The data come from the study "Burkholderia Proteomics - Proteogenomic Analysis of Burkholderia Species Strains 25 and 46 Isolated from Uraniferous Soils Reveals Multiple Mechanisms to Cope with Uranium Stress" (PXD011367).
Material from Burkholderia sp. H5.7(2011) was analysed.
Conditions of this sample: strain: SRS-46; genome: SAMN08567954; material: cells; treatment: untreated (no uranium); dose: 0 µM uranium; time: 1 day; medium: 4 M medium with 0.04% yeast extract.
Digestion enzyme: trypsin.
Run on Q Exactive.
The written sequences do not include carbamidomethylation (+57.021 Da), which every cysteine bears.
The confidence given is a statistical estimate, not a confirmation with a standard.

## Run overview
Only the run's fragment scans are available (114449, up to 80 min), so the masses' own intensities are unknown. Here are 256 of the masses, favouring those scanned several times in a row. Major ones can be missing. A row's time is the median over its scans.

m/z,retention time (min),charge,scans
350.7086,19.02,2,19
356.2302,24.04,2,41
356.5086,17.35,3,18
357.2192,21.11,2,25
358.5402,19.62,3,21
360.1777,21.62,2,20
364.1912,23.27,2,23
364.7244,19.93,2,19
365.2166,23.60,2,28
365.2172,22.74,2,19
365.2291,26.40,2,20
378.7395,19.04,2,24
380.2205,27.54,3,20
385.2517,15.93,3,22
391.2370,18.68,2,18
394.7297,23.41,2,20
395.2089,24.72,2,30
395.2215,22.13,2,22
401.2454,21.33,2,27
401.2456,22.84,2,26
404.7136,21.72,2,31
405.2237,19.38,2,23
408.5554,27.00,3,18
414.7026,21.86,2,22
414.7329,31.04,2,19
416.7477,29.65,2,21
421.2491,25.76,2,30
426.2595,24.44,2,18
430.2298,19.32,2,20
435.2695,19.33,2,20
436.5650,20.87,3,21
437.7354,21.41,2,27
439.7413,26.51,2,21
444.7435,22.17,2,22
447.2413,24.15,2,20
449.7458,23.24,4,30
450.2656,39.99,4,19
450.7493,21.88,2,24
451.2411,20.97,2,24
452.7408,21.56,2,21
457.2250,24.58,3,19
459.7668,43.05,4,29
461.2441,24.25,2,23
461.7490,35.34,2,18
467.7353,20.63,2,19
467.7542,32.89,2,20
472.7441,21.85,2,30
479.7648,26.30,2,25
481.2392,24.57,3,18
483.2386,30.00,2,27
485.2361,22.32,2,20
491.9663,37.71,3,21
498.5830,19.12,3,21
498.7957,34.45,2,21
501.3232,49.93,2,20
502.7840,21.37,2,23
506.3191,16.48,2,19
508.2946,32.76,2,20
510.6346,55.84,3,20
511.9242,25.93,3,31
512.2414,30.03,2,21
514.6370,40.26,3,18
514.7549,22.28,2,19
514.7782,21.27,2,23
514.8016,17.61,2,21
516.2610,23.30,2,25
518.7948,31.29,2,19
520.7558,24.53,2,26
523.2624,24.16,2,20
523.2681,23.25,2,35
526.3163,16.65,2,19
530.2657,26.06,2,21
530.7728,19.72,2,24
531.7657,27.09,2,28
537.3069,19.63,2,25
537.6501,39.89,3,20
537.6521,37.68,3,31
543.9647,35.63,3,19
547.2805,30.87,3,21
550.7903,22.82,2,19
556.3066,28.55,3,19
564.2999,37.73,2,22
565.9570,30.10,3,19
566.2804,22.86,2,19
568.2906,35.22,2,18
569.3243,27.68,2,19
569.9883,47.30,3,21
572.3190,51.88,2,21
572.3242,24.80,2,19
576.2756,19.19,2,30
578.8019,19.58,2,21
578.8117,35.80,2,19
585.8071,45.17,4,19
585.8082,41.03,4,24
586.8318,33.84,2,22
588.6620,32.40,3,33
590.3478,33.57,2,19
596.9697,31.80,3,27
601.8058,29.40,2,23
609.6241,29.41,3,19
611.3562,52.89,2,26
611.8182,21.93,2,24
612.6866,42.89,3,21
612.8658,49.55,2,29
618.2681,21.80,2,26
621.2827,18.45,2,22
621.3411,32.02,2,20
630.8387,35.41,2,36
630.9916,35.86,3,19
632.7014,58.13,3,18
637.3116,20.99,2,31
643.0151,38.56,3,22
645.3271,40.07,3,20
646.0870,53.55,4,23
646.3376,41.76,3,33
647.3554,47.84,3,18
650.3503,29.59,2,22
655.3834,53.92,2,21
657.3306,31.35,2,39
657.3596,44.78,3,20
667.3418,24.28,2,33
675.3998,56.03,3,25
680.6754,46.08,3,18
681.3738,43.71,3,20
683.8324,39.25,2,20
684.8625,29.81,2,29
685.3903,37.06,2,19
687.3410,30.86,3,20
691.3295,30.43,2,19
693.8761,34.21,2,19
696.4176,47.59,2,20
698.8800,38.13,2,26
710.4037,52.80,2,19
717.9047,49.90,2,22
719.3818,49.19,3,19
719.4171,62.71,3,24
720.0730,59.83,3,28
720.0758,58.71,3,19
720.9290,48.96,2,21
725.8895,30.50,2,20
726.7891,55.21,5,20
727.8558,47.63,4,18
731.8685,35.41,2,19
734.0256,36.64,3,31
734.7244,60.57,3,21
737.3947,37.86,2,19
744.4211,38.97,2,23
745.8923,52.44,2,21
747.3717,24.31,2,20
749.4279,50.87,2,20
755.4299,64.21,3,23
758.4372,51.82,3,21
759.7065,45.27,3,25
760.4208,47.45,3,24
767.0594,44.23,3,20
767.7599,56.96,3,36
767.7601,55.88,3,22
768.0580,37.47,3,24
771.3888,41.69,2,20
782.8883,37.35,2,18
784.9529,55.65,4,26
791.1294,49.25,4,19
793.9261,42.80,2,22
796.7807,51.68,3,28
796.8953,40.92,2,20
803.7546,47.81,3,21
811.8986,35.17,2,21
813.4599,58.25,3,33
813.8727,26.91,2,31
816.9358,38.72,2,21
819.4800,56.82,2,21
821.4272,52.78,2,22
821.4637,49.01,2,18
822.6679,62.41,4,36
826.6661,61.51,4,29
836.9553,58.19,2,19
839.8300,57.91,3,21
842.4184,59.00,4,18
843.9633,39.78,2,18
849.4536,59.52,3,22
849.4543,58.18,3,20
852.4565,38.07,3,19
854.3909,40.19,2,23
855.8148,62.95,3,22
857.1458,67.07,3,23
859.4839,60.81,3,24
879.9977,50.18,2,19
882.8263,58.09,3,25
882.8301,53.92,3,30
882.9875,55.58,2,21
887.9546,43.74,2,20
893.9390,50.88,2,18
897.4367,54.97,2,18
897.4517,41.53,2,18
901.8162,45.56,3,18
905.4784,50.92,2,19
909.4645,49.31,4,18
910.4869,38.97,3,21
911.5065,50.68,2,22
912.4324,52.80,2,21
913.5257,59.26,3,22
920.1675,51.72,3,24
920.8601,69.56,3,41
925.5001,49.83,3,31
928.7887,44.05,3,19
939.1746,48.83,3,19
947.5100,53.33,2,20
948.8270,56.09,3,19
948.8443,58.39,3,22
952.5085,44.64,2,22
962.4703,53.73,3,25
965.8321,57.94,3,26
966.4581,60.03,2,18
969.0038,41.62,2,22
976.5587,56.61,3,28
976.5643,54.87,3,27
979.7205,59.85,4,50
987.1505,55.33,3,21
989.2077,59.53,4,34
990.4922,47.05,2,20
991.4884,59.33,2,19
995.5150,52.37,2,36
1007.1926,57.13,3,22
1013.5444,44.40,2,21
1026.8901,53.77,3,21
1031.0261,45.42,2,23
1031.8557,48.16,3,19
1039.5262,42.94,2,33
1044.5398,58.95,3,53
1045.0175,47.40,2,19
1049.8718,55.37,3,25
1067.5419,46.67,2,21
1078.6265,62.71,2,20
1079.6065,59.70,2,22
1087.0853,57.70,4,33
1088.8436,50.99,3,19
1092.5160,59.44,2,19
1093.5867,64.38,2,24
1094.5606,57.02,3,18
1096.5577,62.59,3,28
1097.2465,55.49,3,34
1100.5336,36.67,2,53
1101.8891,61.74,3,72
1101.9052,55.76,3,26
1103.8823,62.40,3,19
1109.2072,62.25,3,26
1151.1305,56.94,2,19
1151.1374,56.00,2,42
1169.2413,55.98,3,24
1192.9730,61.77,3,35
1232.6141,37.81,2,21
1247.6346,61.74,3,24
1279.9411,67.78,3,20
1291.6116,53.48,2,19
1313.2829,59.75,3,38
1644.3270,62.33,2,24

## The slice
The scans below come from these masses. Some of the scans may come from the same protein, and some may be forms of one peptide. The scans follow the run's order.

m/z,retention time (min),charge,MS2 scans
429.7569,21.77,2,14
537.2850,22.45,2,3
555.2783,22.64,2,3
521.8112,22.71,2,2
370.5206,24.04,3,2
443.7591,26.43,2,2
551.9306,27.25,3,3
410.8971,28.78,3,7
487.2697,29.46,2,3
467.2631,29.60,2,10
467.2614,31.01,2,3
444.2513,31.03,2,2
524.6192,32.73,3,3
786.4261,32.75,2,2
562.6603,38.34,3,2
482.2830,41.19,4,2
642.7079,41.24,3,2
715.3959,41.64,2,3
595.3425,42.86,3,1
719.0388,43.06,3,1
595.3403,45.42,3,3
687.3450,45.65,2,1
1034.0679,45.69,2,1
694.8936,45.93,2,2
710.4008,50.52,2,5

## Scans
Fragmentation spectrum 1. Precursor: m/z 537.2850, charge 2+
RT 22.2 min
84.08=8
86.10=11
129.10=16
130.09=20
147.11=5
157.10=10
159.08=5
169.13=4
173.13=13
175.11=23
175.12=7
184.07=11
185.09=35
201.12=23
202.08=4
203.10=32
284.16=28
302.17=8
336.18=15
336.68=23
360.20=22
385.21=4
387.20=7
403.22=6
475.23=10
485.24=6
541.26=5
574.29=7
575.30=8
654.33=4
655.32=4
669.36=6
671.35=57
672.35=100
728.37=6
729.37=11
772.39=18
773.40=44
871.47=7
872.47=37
Possible identities: {"TTVTPVDANR": "99%"}
From: Outer membrane protein assembly factor BamA (bamA, A0A102YC46, Burkholderia ubonensis)
Peak identities:
671.35,y6
185.09,b2-H2O
203.10,b2
284.16,b3-H2O
201.12,internal-TV
175.11,a2
360.20,y3
772.39,y7
336.18,y6^2+
173.13,internal-TV-CO
475.23,y4
302.17,b3
175.12,y1
574.29,y5
871.47,y8
403.22,b4
385.21,b4-H2O

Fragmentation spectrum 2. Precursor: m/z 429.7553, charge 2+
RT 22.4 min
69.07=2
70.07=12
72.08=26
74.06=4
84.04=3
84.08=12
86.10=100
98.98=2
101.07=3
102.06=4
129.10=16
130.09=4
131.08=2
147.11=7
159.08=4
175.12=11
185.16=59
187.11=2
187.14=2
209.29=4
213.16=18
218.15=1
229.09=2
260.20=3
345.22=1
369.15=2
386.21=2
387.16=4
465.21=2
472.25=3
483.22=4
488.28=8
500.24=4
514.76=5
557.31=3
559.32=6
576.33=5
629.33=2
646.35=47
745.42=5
Possible identities: {"IVSAGGNLK": "99%"}
From: Outer membrane protein assembly factor BamA (bamA, A0A102YC46, Burkholderia ubonensis)
Peak identities:
86.10,immonium L/I
185.16,a2
646.35,y7
72.08,immonium V
213.16,b2
129.10,y1-H2O
84.08,immonium K-NH3
488.28,y5
147.11,y1
559.32,y6
745.42,y8
130.09,y1-NH3
159.08,internal-SA
260.20,y2
131.08,internal-SA-CO
229.09,internal-GGN
187.11,internal-VS

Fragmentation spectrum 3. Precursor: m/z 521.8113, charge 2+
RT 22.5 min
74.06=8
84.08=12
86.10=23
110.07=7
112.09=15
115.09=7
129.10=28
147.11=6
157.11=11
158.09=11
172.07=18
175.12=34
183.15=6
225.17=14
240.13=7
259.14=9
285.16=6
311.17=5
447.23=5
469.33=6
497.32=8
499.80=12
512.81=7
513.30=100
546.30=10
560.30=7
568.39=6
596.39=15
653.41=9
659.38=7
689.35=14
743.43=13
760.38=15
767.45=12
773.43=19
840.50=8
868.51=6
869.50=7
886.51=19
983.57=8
Possible identities: {"RINIVGNTR": "99%"}
From: Outer membrane protein assembly factor BamA (bamA, A0A102YC46, Burkholderia ubonensis)
Peak identities:
513.30,precursor-NH3^2+
175.12,y1
86.10,immonium L/I
886.51,y8
773.43,y7
172.07,internal-GN
112.09,immonium R-NH3
596.39,b5
767.45,b7
157.11,y1-H2O
158.09,y1-NH3
546.30,y5
653.41,b6
259.14,y2-NH3
497.32,b4
74.06,immonium T
659.38,y6
512.81,precursor-H2O^2+
868.51,b8
469.33,a4
568.39,a5
447.23,y4

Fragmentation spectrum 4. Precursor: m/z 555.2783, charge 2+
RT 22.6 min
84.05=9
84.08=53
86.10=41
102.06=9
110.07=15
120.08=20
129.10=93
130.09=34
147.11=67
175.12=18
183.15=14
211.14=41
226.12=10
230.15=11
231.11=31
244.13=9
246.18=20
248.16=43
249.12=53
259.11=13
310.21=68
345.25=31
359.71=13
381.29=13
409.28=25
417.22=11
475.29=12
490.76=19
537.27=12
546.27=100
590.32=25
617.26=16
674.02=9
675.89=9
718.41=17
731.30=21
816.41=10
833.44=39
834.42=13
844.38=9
Possible identities: {"EFDKDNLTK": "99%"}
From: Outer membrane protein assembly factor BamA (bamA, A0A102YC46, Burkholderia ubonensis)
Peak identities:
546.27,precursor-H2O^2+
129.10,y1-H2O
147.11,y1
84.08,immonium K-NH3
249.12,a2
248.16,y2
86.10,immonium L/I
833.44,y7
130.09,y1-NH3
590.32,y5
731.30,b6-H2O
120.08,immonium F
490.76,y8^2+
718.41,y6
617.26,b5-H2O
259.11,b2-H2O
359.71,y6^2+
475.29,y4
417.22,y7^2+
230.15,y2-H2O
816.41,y7-NH3
244.13,internal-DK
102.06,a1
84.05,immonium E-H2O
844.38,b7-H2O

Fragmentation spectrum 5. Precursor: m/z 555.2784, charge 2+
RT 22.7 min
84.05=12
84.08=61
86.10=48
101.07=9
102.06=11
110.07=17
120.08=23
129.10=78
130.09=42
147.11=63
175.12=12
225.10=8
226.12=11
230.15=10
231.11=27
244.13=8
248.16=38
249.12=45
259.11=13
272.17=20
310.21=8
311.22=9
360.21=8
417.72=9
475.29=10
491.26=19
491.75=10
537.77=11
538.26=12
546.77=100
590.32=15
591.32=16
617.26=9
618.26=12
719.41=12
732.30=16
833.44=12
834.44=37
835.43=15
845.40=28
The same precursor as scan 4 and at about the same time. The peaks in common include that scan's y1, y2, y4, y5 and y7.
Possible identities: {"EFDKDNLTK": "99%"}
From: Outer membrane protein assembly factor BamA (bamA, A0A102YC46, Burkholderia ubonensis)
Peak identities:
129.10,y1-H2O
147.11,y1
84.08,immonium K-NH3
86.10,immonium L/I
249.12,a2
130.09,y1-NH3
248.16,y2
120.08,immonium F
590.32,y5
259.11,b2-H2O
833.44,y7
84.05,immonium E-H2O
102.06,a1
230.15,y2-H2O
475.29,y4
617.26,b5-H2O
244.13,internal-DK

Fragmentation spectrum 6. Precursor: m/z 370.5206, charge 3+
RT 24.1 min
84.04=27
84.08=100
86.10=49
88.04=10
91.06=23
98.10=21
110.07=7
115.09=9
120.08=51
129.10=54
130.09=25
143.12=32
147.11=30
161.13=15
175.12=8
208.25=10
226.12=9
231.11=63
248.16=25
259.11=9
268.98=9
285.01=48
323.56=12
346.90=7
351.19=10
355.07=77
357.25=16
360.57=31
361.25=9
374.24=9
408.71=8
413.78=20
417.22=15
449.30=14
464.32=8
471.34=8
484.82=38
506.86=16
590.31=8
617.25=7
The same neutral mass as scan 4, at another charge. Shared peaks include that scan's y1, y2, y5 and y7^2+.
Possible identities: {"EFDKDNLTK": "99%"}
From: Outer membrane protein assembly factor BamA (bamA, A0A102YC46, Burkholderia ubonensis)
Peak identities:
84.08,immonium K-NH3
129.10,y1-H2O
120.08,immonium F
86.10,immonium L/I
147.11,y1
84.04,immonium E-H2O
248.16,y2
130.09,y1-NH3
417.22,y7^2+
351.19,y6-NH3^2+
88.04,immonium D
361.25,y3
259.11,b2-H2O
590.31,y5
408.71,y7-NH3^2+
617.25,b5-H2O

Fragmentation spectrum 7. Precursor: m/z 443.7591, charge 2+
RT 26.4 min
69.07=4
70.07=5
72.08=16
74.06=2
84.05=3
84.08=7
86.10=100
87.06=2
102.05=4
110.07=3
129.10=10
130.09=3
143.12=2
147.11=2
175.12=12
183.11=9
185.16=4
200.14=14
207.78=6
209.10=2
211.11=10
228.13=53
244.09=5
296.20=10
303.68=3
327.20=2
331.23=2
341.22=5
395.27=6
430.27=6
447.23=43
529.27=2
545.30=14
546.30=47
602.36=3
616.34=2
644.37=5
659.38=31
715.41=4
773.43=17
Against scan 3, the neutral mass is about 156.10 Da lighter. Shared peaks include that scan's y1, y4, y5, y6 and y7. Moved by the same mass: that scan's b4 to 341.22 (b3 here).
Possible identities: {"INIVGNTR": "99%"}
From: Outer membrane protein assembly factor BamA (bamA, A0A102YC46, Burkholderia ubonensis)
Peak identities:
86.10,immonium L/I
228.13,b2
546.30,y5
447.23,y4
659.38,y6
773.43,y7
72.08,immonium V
200.14,a2
175.12,y1
211.11,b2-NH3
341.22,b3
87.06,immonium N
74.06,immonium T
529.27,y5-NH3
327.20,internal-NIV

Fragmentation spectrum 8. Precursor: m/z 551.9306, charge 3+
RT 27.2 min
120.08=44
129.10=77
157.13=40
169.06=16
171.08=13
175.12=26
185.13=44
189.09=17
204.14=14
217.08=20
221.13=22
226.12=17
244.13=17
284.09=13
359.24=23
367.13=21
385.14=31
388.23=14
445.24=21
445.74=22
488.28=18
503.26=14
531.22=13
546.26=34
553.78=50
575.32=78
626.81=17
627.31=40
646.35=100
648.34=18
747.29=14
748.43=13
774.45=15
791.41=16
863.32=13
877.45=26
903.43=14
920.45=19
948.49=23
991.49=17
Possible identities: {"QGDTFTDDKASEAIR": "99%"}
From: Outer membrane protein assembly factor BamA (bamA, A0A102YC46, Burkholderia ubonensis)
Peak identities:
646.35,y6
575.32,y5
120.08,immonium F
185.13,internal-AI
157.13,internal-AI-CO
546.26,precursor-NH3^3+
385.14,b4-NH3
175.12,y1
359.24,y3
445.74,y8^2+ iso1
445.24,y8^2+
217.08,internal-DT
488.28,y4
244.13,internal-DK
189.09,internal-DT-CO
626.81,y11^2+
169.06,b2-NH3
774.45,y7
747.29,b7-H2O
284.09,b3-NH3
531.22,b5-H2O

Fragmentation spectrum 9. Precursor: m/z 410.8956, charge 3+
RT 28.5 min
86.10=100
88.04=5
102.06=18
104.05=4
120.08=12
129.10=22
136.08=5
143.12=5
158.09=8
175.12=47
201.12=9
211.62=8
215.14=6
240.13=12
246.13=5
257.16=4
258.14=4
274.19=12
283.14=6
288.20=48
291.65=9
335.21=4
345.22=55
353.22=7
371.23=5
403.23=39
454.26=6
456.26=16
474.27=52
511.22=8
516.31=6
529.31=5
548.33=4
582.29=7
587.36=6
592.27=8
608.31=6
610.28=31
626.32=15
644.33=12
Possible identities: {"EKLTGDLEAVR": "99%"}
From: Outer membrane protein assembly factor BamA (bamA, A0A102YC46, Burkholderia ubonensis)
Peak identities:
86.10,immonium L/I
345.22,y3
474.27,y4
175.12,y1
102.06,a1
456.26,y4-H2O
626.32,b6-H2O
274.19,y2
644.33,b6
240.13,b2-H2O
158.09,y1-NH3
353.22,b3-H2O
587.36,y5
454.26,b4-H2O
215.14,internal-LT
371.23,b3
88.04,immonium D
257.16,y2-NH3
258.14,b2

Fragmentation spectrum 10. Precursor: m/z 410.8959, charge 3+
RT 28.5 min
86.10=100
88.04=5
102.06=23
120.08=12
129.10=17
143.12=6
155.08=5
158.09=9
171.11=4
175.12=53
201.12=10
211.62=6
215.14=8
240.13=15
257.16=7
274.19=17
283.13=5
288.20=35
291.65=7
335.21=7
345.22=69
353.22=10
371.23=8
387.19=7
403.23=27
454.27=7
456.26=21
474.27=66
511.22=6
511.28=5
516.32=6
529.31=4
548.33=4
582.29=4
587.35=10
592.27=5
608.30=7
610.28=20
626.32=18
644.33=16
The same precursor as scan 9 and at about the same time. Shared peaks include that scan's b3, b6, y1, y2, y3, y4 and y5.
Possible identities: {"EKLTGDLEAVR": "99%"}
From: Outer membrane protein assembly factor BamA (bamA, A0A102YC46, Burkholderia ubonensis)
Peak identities:
86.10,immonium L/I
345.22,y3
474.27,y4
175.12,y1
102.06,a1
456.26,y4-H2O
626.32,b6-H2O
274.19,y2
644.33,b6
240.13,b2-H2O
353.22,b3-H2O
587.35,y5
158.09,y1-NH3
215.14,internal-LT
371.23,b3
387.19,internal-LTGD
454.27,b4-H2O
257.16,y2-NH3
143.12,internal-AV-CO
88.04,immonium D
171.11,internal-AV

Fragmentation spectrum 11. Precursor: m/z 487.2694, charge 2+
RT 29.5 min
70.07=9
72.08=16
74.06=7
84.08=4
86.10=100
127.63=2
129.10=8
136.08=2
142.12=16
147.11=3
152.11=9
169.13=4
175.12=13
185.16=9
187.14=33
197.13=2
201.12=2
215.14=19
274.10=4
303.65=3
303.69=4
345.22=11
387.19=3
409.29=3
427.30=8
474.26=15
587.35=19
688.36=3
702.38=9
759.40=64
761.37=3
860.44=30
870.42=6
Relative to scan 9, this peptide measures about 257.14 Da lighter. Recurring here: scan 9's y1, y3, y4 and y5. Moved by the same mass: scan 9's b6 to 387.19 (b4 here).
Possible identities: {"LTGDLEAVR": "99%"}
From: Outer membrane protein assembly factor BamA (bamA, A0A102YC46, Burkholderia ubonensis)
Peak identities:
86.10,immonium L/I
759.40,y7
187.14,a2
860.44,y8
587.35,y5
215.14,b2
72.08,immonium V
474.26,y4
175.12,y1
345.22,y3
702.38,y6
74.06,immonium T
274.10,internal-TGD
387.19,b4
197.13,b2-H2O

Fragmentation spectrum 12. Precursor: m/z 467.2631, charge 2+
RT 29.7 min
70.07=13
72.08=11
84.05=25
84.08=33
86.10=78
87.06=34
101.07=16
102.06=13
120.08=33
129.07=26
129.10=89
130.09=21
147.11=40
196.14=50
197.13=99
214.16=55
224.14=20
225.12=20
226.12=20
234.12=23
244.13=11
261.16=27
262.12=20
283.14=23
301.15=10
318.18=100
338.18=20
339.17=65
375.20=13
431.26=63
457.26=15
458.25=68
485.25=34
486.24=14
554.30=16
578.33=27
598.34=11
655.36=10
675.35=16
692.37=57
Possible identities: {"QINFIGNK": "99%"}
From: Outer membrane protein assembly factor BamA (bamA, A0A102YC46, Burkholderia ubonensis)
Peak identities:
318.18,y3
129.10,y1-H2O
86.10,immonium L/I
458.25,precursor-H2O^2+
339.17,b3-NH3
431.26,y4
692.37,y6
214.16,a2
147.11,y1
87.06,immonium N
485.25,b4-H2O
120.08,immonium F
84.08,immonium K-NH3
578.33,y5
261.16,y2
84.05,immonium Q-NH3
234.12,internal-NF-CO
130.09,y1-NH3
225.12,b2-NH3
262.12,internal-NF
224.14,b2-H2O
338.18,b3-H2O
101.07,a1
675.35,y6-NH3
486.24,b4-NH3
375.20,internal-INF
244.13,y2-NH3
598.34,b5-H2O
301.15,y3-NH3
655.36,b6-H2O

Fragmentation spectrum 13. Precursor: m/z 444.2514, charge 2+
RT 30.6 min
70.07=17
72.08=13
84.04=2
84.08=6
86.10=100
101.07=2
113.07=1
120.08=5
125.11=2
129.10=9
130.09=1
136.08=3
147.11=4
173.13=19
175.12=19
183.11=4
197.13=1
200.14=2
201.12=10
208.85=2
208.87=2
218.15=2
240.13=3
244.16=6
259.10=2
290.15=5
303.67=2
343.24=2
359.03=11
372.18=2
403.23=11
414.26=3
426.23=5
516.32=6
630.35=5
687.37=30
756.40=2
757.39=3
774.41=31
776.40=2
Possible identities: {"LSGNLLDR": "99%"}
From: a variant or close relative of Outer membrane protein assembly factor BamA (bamA, A0A102YC46, Burkholderia ubonensis)
Peak identities:
86.10,immonium L/I
774.41,y7
687.37,y6
175.12,y1
173.13,a2
403.23,y3
201.12,b2
516.32,y4
290.15,y2
630.35,y5
183.11,b2-H2O
240.13,b3-H2O
259.10,internal-SGN
372.18,b4
756.40,y7-H2O

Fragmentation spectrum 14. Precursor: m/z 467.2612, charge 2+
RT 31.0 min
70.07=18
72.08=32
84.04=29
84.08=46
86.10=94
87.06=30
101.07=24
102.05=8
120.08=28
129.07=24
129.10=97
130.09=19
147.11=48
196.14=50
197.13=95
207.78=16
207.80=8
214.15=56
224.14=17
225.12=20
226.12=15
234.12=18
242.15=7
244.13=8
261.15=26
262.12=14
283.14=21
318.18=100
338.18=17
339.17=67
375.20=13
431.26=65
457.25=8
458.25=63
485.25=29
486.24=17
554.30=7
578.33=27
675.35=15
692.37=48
The same precursor as scan 12. Shared peaks include that scan's y1, y2, y3, y4, y5 and y6.
Possible identities: {"QINFIGNK": "99%"}
From: Outer membrane protein assembly factor BamA (bamA, A0A102YC46, Burkholderia ubonensis)
Peak identities:
318.18,y3
129.10,y1-H2O
86.10,immonium L/I
339.17,b3-NH3
431.26,y4
458.25,precursor-H2O^2+
214.15,a2
692.37,y6
147.11,y1
84.08,immonium K-NH3
87.06,immonium N
84.04,immonium Q-NH3
485.25,b4-H2O
120.08,immonium F
578.33,y5
261.15,y2
101.07,a1
225.12,b2-NH3
130.09,y1-NH3
234.12,internal-NF-CO
338.18,b3-H2O
224.14,b2-H2O
675.35,y6-NH3
262.12,internal-NF
375.20,internal-INF
244.13,y2-NH3
242.15,b2

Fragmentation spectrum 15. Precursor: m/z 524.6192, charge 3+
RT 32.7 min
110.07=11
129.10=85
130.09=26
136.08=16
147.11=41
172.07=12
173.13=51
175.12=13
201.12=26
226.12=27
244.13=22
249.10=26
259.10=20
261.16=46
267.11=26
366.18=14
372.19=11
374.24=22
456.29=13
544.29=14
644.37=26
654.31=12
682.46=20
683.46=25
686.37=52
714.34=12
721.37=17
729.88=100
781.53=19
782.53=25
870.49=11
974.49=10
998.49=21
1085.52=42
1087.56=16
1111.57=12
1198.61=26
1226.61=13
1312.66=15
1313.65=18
Against scan 13, this peptide measures about 684.35 Da heavier. Shared peaks include scan 13's b2 and b4. Moved by the same mass: scan 13's y2 to 974.49 (y8 here).
Possible identities: {"LSGNLLDREAELNK": "99%"}
From: a variant or close relative of Outer membrane protein assembly factor BamA (bamA, A0A102YC46, Burkholderia ubonensis)
Peak identities:
729.88,y13^2+
129.10,y1-H2O
686.37,y12^2+
173.13,a2
261.16,y2
147.11,y1
130.09,y1-NH3
1198.61,b11
201.12,b2
244.13,y2-NH3
374.24,y3
259.10,internal-SGN
721.37,y13-NH3^2+
544.29,y9^2+
172.07,internal-GN
372.19,b4
974.49,y8

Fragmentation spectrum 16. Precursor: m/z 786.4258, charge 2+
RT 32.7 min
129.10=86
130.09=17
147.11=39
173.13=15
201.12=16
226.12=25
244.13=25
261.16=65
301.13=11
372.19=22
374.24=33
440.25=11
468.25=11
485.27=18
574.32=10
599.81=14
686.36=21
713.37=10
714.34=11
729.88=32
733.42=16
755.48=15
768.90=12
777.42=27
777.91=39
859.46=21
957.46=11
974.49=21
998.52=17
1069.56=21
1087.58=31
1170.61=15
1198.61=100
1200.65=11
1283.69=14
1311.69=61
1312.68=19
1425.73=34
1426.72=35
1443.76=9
Same neutral mass as scan 15, in a different charge state and at about the same time. Shared peaks include that scan's b4, b11, y1, y2, y3, y8, y12^2+ and y13^2+.
Possible identities: {"LSGNLLDREAELNK": "99%"}
From: a variant or close relative of Outer membrane protein assembly factor BamA (bamA, A0A102YC46, Burkholderia ubonensis)
Peak identities:
1198.61,b11
129.10,y1-H2O
261.16,y2
1311.69,b12
777.91,precursor-NH3^2+
147.11,y1
1425.73,b13
374.24,y3
729.88,y13^2+
1087.58,y9
777.42,precursor-H2O^2+
244.13,y2-NH3
372.19,b4
686.36,y12^2+
859.46,y7
1069.56,b10
974.49,y8
485.27,b5
998.52,b9
130.09,y1-NH3
201.12,b2
173.13,a2
1170.61,a11
599.81,b11^2+
1283.69,a12
957.46,y8-NH3
468.25,b5-NH3
1200.65,y10
574.32,y5

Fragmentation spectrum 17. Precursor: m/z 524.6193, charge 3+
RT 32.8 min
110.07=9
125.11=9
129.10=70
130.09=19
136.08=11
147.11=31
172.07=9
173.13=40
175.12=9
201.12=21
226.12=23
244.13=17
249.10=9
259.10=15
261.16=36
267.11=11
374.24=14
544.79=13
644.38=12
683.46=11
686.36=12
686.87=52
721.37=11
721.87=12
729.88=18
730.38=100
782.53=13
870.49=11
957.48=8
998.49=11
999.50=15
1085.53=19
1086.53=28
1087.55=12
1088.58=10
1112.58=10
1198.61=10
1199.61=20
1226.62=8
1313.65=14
The same precursor as scan 15 and at about the same time. Shared peaks include that scan's b2, b11, y1, y2, y3, y12^2+ and y13^2+.
Possible identities: {"LSGNLLDREAELNK": "90%"}
From: a variant or close relative of Outer membrane protein assembly factor BamA (bamA, A0A102YC46, Burkholderia ubonensis)
Peak identities:
129.10,y1-H2O
173.13,a2
261.16,y2
147.11,y1
201.12,b2
130.09,y1-NH3
729.88,y13^2+
244.13,y2-NH3
259.10,internal-SGN
374.24,y3
686.36,y12^2+
721.87,y13-NH3^2+ iso1
721.37,y13-NH3^2+
1198.61,b11

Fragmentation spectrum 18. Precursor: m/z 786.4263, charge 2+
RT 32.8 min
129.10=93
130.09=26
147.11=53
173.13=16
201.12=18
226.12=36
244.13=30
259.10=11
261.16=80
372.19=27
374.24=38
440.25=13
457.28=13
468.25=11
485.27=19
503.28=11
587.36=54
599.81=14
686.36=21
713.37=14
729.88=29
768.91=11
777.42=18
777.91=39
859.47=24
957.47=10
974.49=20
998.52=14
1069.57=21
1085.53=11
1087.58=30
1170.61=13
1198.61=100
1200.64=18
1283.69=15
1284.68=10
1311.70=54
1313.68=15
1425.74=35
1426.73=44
The same precursor as scan 16 and at about the same time. Shared peaks include scan 16's y1, y2, y3, y7, y8, y9, y12^2+ and y13^2+.
Possible identities: {"LSGNLLDREAELNK": "99%"}
From: a variant or close relative of Outer membrane protein assembly factor BamA (bamA, A0A102YC46, Burkholderia ubonensis)
Peak identities:
1198.61,b11
129.10,y1-H2O
261.16,y2
1311.70,b12
147.11,y1
777.91,precursor-NH3^2+
374.24,y3
1425.74,b13
1087.58,y9
244.13,y2-NH3
729.88,y13^2+
372.19,b4
130.09,y1-NH3
859.47,y7
1069.57,b10
686.36,y12^2+
974.49,y8
485.27,b5
201.12,b2
777.42,precursor-H2O^2+
173.13,a2
1283.69,a12
599.81,b11^2+
998.52,b9
1170.61,a11
457.28,a5
503.28,y4
259.10,internal-SGN
468.25,b5-NH3
957.47,y8-NH3

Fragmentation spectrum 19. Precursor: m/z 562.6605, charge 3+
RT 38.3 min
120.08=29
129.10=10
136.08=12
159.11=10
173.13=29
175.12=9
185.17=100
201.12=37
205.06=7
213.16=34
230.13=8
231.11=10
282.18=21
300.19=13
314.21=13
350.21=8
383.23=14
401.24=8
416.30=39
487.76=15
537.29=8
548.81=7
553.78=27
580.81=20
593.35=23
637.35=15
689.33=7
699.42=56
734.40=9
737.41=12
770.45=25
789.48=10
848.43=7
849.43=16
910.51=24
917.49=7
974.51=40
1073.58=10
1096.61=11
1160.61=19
Possible identities: {"VSILFAVAEGPS[Formyl]AKIR": "30%", "VSILFAVAEGPSAK[Formyl]IR": "5%"}
The fragments leave the site open.
From: Outer membrane protein assembly factor BamA (bamA, A0A102YC46, Burkholderia ubonensis), if the peptide is right
Peak identities under the best match:
699.42,y6
416.30,y3
120.08,immonium F
282.18,b3-H2O
637.35,y12^2+
314.21,internal-SIL
300.19,b3
159.11,a2
175.12,y1
350.21,y6^2+

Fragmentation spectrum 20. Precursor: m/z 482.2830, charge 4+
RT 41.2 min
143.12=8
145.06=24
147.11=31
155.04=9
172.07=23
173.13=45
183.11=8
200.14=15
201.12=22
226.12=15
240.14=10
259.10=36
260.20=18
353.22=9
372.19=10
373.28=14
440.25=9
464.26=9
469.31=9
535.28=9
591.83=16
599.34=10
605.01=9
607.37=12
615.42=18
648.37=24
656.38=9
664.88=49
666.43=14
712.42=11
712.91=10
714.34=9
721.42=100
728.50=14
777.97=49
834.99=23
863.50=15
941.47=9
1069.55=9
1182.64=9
Relative to scan 18, this peptide measures about 354.26 Da heavier. Recurring here: scan 18's b2, b4 and y1. Moved by the same mass, divided by the ion's charge: scan 18's y2 to 615.42 (y5 here), y3 to 728.50 (y6 here), y12^2+ to 863.50 (y15^2+ here).
Possible identities: {"LSGNLLDREAELNKLIK": "99%"}
From: a variant or close relative of Outer membrane protein assembly factor BamA (bamA, A0A102YC46, Burkholderia ubonensis)
Peak identities:
721.42,y12^2+
777.97,y13^2+
664.88,y11^2+
173.13,a2
259.10,internal-SGN
147.11,y1
145.06,internal-SG
172.07,internal-GN
834.99,y14^2+
201.12,b2
615.42,y5
260.20,y2
863.50,y15^2+
373.28,y3
728.50,y6
607.37,y10^2+
712.42,y12-H2O^2+
240.14,b3-H2O
372.19,b4
712.91,y12-NH3^2+
469.31,internal-LNKL
535.28,b10^2+
605.01,y16^3+
183.11,b2-H2O

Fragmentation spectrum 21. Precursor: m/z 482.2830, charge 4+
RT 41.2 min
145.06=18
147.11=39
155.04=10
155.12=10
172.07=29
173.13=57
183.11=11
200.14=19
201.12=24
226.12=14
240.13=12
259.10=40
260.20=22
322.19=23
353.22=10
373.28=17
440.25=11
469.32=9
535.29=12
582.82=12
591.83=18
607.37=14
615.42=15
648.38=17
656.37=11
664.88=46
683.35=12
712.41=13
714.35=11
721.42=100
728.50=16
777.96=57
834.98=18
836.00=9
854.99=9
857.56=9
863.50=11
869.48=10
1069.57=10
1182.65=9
Same precursor as scan 20 and at about the same time. The peaks in common include that scan's y5, y6, y10^2+, y11^2+, y12^2+, y13^2+, y14^2+ and y15^2+.
Possible identities: {"LSGNLLDREAELNKLIK": "99%"}
From: a variant or close relative of Outer membrane protein assembly factor BamA (bamA, A0A102YC46, Burkholderia ubonensis)
Peak identities:
721.42,y12^2+
173.13,a2
777.96,y13^2+
664.88,y11^2+
259.10,internal-SGN
147.11,y1
172.07,internal-GN
201.12,b2
260.20,y2
145.06,internal-SG
834.98,y14^2+
373.28,y3
728.50,y6
615.42,y5
607.37,y10^2+
712.41,y12-H2O^2+
535.29,b10^2+
240.13,b3-H2O
183.11,b2-H2O
656.37,y11-NH3^2+
863.50,y15^2+
1069.57,b10
854.99,y15-NH3^2+
469.32,internal-LNKL

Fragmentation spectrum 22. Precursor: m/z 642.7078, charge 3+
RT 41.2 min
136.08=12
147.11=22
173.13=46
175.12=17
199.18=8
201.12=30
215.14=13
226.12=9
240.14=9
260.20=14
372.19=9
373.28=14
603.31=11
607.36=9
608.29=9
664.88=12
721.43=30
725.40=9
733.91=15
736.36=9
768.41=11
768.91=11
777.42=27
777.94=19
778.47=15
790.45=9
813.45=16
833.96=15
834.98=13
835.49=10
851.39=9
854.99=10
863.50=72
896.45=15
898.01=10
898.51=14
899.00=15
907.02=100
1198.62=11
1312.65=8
The same neutral mass as scan 20, in a different charge state and at about the same time. Shared peaks include scan 20's y1, y2, y3, y10^2+, y11^2+, y12^2+, y14^2+ and y15^2+.
Possible identities: {"LSGNLLDREAELNKLIK": "99%"}
From: a variant or close relative of Outer membrane protein assembly factor BamA (bamA, A0A102YC46, Burkholderia ubonensis)
Peak identities:
907.02,y16^2+
863.50,y15^2+
173.13,a2
721.43,y12^2+
201.12,b2
777.42,b14^2+
147.11,y1
833.96,b15^2+
373.28,y3
898.51,y16-NH3^2+
260.20,y2
834.98,y14^2+
664.88,y11^2+
768.91,b14-NH3^2+
768.41,b14-H2O^2+
1198.62,b11
854.99,y15-NH3^2+
898.01,y16-H2O^2+
372.19,b4
240.14,b3-H2O
607.36,y10^2+

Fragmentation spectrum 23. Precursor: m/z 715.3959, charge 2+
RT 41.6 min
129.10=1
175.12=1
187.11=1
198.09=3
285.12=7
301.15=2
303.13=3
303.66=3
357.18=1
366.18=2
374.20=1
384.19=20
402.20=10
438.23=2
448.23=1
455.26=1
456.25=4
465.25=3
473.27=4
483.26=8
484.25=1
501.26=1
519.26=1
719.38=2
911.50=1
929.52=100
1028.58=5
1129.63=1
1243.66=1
Possible identities: {"VSNTVPLTVAWSR": "99%"}
From: Outer membrane protein assembly factor BamA (bamA, A0A102YC46, Burkholderia ubonensis)
Peak identities:
929.52,y8
384.19,b4-H2O
402.20,b4
483.26,b5-H2O
285.12,internal-SNT-H2O
1028.58,y9
473.27,a5
303.13,internal-SNT
719.38,y6
301.15,b3
501.26,b5
1129.63,y10
175.12,y1
187.11,b2
484.25,b5-NH3
448.23,y3
374.20,a4
1243.66,y11
519.26,y4
911.50,b9

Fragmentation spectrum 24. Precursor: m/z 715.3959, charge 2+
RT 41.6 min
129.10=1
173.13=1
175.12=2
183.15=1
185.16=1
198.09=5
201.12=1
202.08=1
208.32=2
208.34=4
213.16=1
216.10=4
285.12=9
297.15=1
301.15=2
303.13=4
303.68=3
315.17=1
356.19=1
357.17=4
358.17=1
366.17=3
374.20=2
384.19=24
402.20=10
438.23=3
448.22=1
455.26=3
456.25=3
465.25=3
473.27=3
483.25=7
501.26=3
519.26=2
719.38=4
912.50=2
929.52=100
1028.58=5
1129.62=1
The same precursor as scan 23 and at about the same time. Shared peaks include scan 23's b5, y1, y3, y4, y6, y8, y9 and y10.
Possible identities: {"VSNTVPLTVAWSR": "99%"}
From: Outer membrane protein assembly factor BamA (bamA, A0A102YC46, Burkholderia ubonensis)
Peak identities:
929.52,y8
384.19,b4-H2O
402.20,b4
285.12,internal-SNT-H2O
483.25,b5-H2O
1028.58,y9
198.09,internal-NT-H2O
303.13,internal-SNT
216.10,internal-NT
719.38,y6
473.27,a5
501.26,b5
175.12,y1
519.26,y4
301.15,b3
374.20,a4
912.50,y8-NH3
297.15,internal-NTV-H2O
201.12,internal-TV
1129.62,y10
448.22,y3
315.17,internal-NTV
202.08,internal-SN
173.13,internal-TV-CO

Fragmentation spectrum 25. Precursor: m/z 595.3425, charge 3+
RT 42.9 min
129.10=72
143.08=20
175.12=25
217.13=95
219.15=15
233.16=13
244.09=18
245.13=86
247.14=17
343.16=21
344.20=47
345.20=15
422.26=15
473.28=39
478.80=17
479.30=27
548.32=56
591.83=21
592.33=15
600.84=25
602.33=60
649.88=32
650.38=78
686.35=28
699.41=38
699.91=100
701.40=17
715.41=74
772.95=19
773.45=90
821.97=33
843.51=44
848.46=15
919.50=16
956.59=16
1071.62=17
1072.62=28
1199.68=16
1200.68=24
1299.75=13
Possible identities: {"AAPFVVQDIKIEGLQR": "99%"}
From: Outer membrane protein assembly factor BamA (bamA, A0A102YC46, Burkholderia ubonensis)
Peak identities:
715.41,y6
602.33,y5
344.20,internal-PFV
843.51,y7
473.28,y4
699.41,y12^2+
649.88,y11^2+
686.35,internal-PFVVQD
175.12,y1
591.83,y10-NH3^2+
343.16,internal-VQD
143.08,b2
772.95,y13^2+
1071.62,y9
478.80,y8^2+
956.59,y8
1199.68,y10
422.26,y7^2+

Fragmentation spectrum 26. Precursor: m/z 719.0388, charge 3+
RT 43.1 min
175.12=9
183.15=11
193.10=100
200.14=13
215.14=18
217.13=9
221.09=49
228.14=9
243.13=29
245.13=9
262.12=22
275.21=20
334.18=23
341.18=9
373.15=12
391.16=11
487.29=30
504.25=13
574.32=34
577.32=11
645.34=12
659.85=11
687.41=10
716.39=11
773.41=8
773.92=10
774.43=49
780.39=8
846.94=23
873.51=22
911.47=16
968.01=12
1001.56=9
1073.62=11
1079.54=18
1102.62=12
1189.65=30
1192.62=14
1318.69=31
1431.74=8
Possible identities: {"GYLEFNIESTQVSISPDKK": "99%"}
From: Outer membrane protein assembly factor BamA (bamA, A0A102YC46, Burkholderia ubonensis)
Peak identities:
193.10,a2
774.43,y7
221.09,b2
574.32,y5
1318.69,y12
487.29,y4
1189.65,y11
243.13,internal-LE
846.94,y15^2+
334.18,b3
262.12,internal-FN
873.51,y8
275.21,y2
215.14,internal-LE-CO
911.47,y16^2+
200.14,internal-NI-CO
504.25,internal-LEFN
1102.62,y10
968.01,y17^2+
716.39,y13^2+
659.85,y12^2+
687.41,y6
341.18,internal-PDK
1001.56,y9
228.14,internal-NI
773.41,y14^2+

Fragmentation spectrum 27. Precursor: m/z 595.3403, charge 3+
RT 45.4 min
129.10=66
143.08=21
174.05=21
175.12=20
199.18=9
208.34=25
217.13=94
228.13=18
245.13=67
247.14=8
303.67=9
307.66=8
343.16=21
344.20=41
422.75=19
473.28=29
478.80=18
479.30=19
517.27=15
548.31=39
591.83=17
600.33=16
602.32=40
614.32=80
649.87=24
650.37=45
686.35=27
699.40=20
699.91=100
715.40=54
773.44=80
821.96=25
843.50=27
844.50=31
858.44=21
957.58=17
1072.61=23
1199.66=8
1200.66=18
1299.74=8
The same precursor as scan 25, but 3 min later. Shared peaks include scan 25's y4, y5, y6, y7, y8^2+, y10, y11^2+ and y12^2+.
Possible identities: {"AAPFVVQDIKIEGLQR": "99%"}
From: Outer membrane protein assembly factor BamA (bamA, A0A102YC46, Burkholderia ubonensis)
Peak identities:
715.40,y6
344.20,internal-PFV
602.32,y5
473.28,y4
843.50,y7
649.87,y11^2+
143.08,b2
343.16,internal-VQD
175.12,y1
699.40,y12^2+
479.30,y8^2+ iso1
478.80,y8^2+
591.83,y10-NH3^2+
600.33,y10^2+
1199.66,y10

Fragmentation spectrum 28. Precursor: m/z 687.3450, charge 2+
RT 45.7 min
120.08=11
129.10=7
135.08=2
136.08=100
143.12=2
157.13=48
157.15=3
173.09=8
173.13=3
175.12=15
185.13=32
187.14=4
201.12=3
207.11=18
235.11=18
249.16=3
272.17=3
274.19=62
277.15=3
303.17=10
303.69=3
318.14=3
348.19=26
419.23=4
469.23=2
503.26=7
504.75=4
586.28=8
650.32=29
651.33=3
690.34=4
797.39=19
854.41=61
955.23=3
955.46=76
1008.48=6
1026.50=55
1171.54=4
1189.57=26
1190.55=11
Possible identities: {"ALYATGFFNDVR": "99%"}
From: Outer membrane protein assembly factor BamA (bamA, A0A102YC46, Burkholderia ubonensis)
Peak identities:
136.08,immonium Y
955.46,y8
274.19,y2
854.41,y7
1026.50,y9
157.13,a2
185.13,b2
650.32,y5
1189.57,y10
348.19,b3
797.39,y6
235.11,internal-YA
207.11,internal-YA-CO
175.12,y1
120.08,immonium F
173.09,internal-AT
586.28,y10-H2O^2+
503.26,y4
1008.48,y9-H2O
1171.54,y10-H2O
419.23,b4
504.75,y9-H2O^2+
249.16,internal-LY-CO
277.15,internal-LY
469.23,y8-H2O^2+

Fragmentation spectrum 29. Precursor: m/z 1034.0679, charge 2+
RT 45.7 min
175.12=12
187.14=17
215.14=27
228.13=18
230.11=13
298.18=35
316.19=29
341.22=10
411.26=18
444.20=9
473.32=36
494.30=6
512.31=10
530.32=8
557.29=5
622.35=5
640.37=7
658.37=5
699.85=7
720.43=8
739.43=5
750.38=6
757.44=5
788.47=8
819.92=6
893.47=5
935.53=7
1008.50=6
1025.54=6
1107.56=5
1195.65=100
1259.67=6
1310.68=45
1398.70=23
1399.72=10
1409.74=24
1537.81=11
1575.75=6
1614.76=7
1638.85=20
Possible identities: no peptide assigned

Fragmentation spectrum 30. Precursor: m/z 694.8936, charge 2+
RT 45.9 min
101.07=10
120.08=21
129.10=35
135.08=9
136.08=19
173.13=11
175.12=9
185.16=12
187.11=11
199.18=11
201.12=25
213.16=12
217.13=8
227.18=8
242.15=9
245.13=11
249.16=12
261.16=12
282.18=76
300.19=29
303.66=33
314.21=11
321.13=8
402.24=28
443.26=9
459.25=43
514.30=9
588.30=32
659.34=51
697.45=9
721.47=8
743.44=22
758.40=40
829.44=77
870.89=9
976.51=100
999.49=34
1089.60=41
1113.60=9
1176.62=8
Possible identities: {"VSILFAVAEGPSAK": "99%"}
From: Outer membrane protein assembly factor BamA (bamA, A0A102YC46, Burkholderia ubonensis)
Peak identities:
976.51,y10
829.44,y9
282.18,b3-H2O
659.34,y7
459.25,y5
1089.60,y11
758.40,y8
129.10,y1-H2O
588.30,y6
300.19,b3
402.24,y4
201.12,y2-NH3
120.08,immonium F
261.16,internal-LF
314.21,internal-SIL
187.11,b2
199.18,internal-IL-CO
242.15,internal-AVA
227.18,internal-IL

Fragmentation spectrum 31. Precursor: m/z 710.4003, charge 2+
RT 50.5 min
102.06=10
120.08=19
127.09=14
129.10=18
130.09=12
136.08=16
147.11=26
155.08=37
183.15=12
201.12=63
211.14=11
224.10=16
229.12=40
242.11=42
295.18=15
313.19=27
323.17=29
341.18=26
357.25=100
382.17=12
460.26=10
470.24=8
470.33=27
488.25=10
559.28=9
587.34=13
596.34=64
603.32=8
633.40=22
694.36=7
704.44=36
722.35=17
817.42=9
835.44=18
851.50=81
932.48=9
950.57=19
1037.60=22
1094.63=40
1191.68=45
Possible identities: {"VEPGSVFAYLPIK": "99%"}
From: Outer membrane protein assembly factor BamA (bamA, A0A102YC46, Burkholderia ubonensis)
Peak identities:
357.25,y3
851.50,y7
596.34,y11^2+
201.12,a2
1191.68,y11
242.11,internal-PGS
1094.63,y10
229.12,b2
155.08,internal-PG
704.44,y6
470.33,y4
147.11,y1
341.18,internal-PGSV
1037.60,y9
633.40,y5
120.08,immonium F
950.57,y8
129.10,y1-H2O
136.08,immonium Y
224.10,internal-PGS-H2O
127.09,internal-PG-CO
587.34,y11-H2O^2+
183.15,internal-LP-CO
382.17,internal-FAY
130.09,y1-NH3
211.14,internal-LP
488.25,internal-PGSVF
102.06,immonium E
559.28,internal-PGSVFA

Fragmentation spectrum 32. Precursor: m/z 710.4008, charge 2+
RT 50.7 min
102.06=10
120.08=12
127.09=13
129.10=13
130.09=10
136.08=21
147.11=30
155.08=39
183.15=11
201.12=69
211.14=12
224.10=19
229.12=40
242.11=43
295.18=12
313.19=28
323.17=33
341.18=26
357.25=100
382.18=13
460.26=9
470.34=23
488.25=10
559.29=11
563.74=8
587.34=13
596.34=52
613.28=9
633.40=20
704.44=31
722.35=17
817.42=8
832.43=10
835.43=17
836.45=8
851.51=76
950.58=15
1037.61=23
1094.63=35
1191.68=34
The same precursor as scan 31 and at about the same time. Shared peaks include scan 31's y4, y5, y7, y8, y9, y10, y11 and y11^2+.
Possible identities: {"VEPGSVFAYLPIK": "99%"}
From: Outer membrane protein assembly factor BamA (bamA, A0A102YC46, Burkholderia ubonensis)
Peak identities:
357.25,y3
851.51,y7
201.12,a2
596.34,y11^2+
242.11,internal-PGS
229.12,b2
155.08,internal-PG
1094.63,y10
1191.68,y11
147.11,y1
341.18,internal-PGSV
1037.61,y9
470.34,y4
136.08,immonium Y
633.40,y5
224.10,internal-PGS-H2O
950.58,y8
587.34,y11-H2O^2+
127.09,internal-PG-CO
129.10,y1-H2O
382.18,internal-FAY
120.08,immonium F
211.14,internal-LP
559.29,internal-PGSVFA
183.15,internal-LP-CO
130.09,y1-NH3
488.25,internal-PGSVF
102.06,immonium E

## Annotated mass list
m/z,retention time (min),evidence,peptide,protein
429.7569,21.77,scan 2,IVSAGGNLK,bamA
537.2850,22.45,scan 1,TTVTPVDANR,bamA
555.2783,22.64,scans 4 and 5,EFDKDNLTK,bamA
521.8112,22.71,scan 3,RINIVGNTR,bamA
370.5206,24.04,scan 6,EFDKDNLTK,bamA
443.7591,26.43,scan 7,INIVGNTR,bamA
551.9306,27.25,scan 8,QGDTFTDDKASEAIR,bamA
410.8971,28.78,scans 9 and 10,EKLTGDLEAVR,bamA
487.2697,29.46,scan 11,LTGDLEAVR,bamA
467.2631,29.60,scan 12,QINFIGNK,bamA
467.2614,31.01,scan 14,QINFIGNK,bamA
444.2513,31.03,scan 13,LSGNLLDR,a variant or close relative of bamA
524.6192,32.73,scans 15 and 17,LSGNLLDREAELNK,a variant or close relative of bamA
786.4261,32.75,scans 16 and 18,LSGNLLDREAELNK,a variant or close relative of bamA
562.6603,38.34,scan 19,VSILFAVAEGPS[Formyl]AKIR (only a guess),"bamA, if the peptide is right"
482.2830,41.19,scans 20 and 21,LSGNLLDREAELNKLIK,a variant or close relative of bamA
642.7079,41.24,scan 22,LSGNLLDREAELNKLIK,a variant or close relative of bamA
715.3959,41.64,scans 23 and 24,VSNTVPLTVAWSR,bamA
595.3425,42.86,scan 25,AAPFVVQDIKIEGLQR,bamA
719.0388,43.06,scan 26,GYLEFNIESTQVSISPDKK,bamA
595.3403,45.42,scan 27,AAPFVVQDIKIEGLQR,bamA
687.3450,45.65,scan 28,ALYATGFFNDVR,bamA
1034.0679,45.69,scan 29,not assigned,-
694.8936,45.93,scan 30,VSILFAVAEGPSAK,bamA
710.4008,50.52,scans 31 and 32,VEPGSVFAYLPIK,bamA

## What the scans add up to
- Scans 1, 2, 3, 4, 5, 6, 7, 8, 9, 10, 11, 12, 13, 14, 15, 16, 17, 18, 20, 21, 22, 23, 24, 25, 26, 27, 28, 30, 31 and 32: 18 peptides of Outer membrane protein assembly factor BamA (bamA, A0A102YC46, Burkholderia ubonensis) or of its close relatives. Scan 19 may belong here too.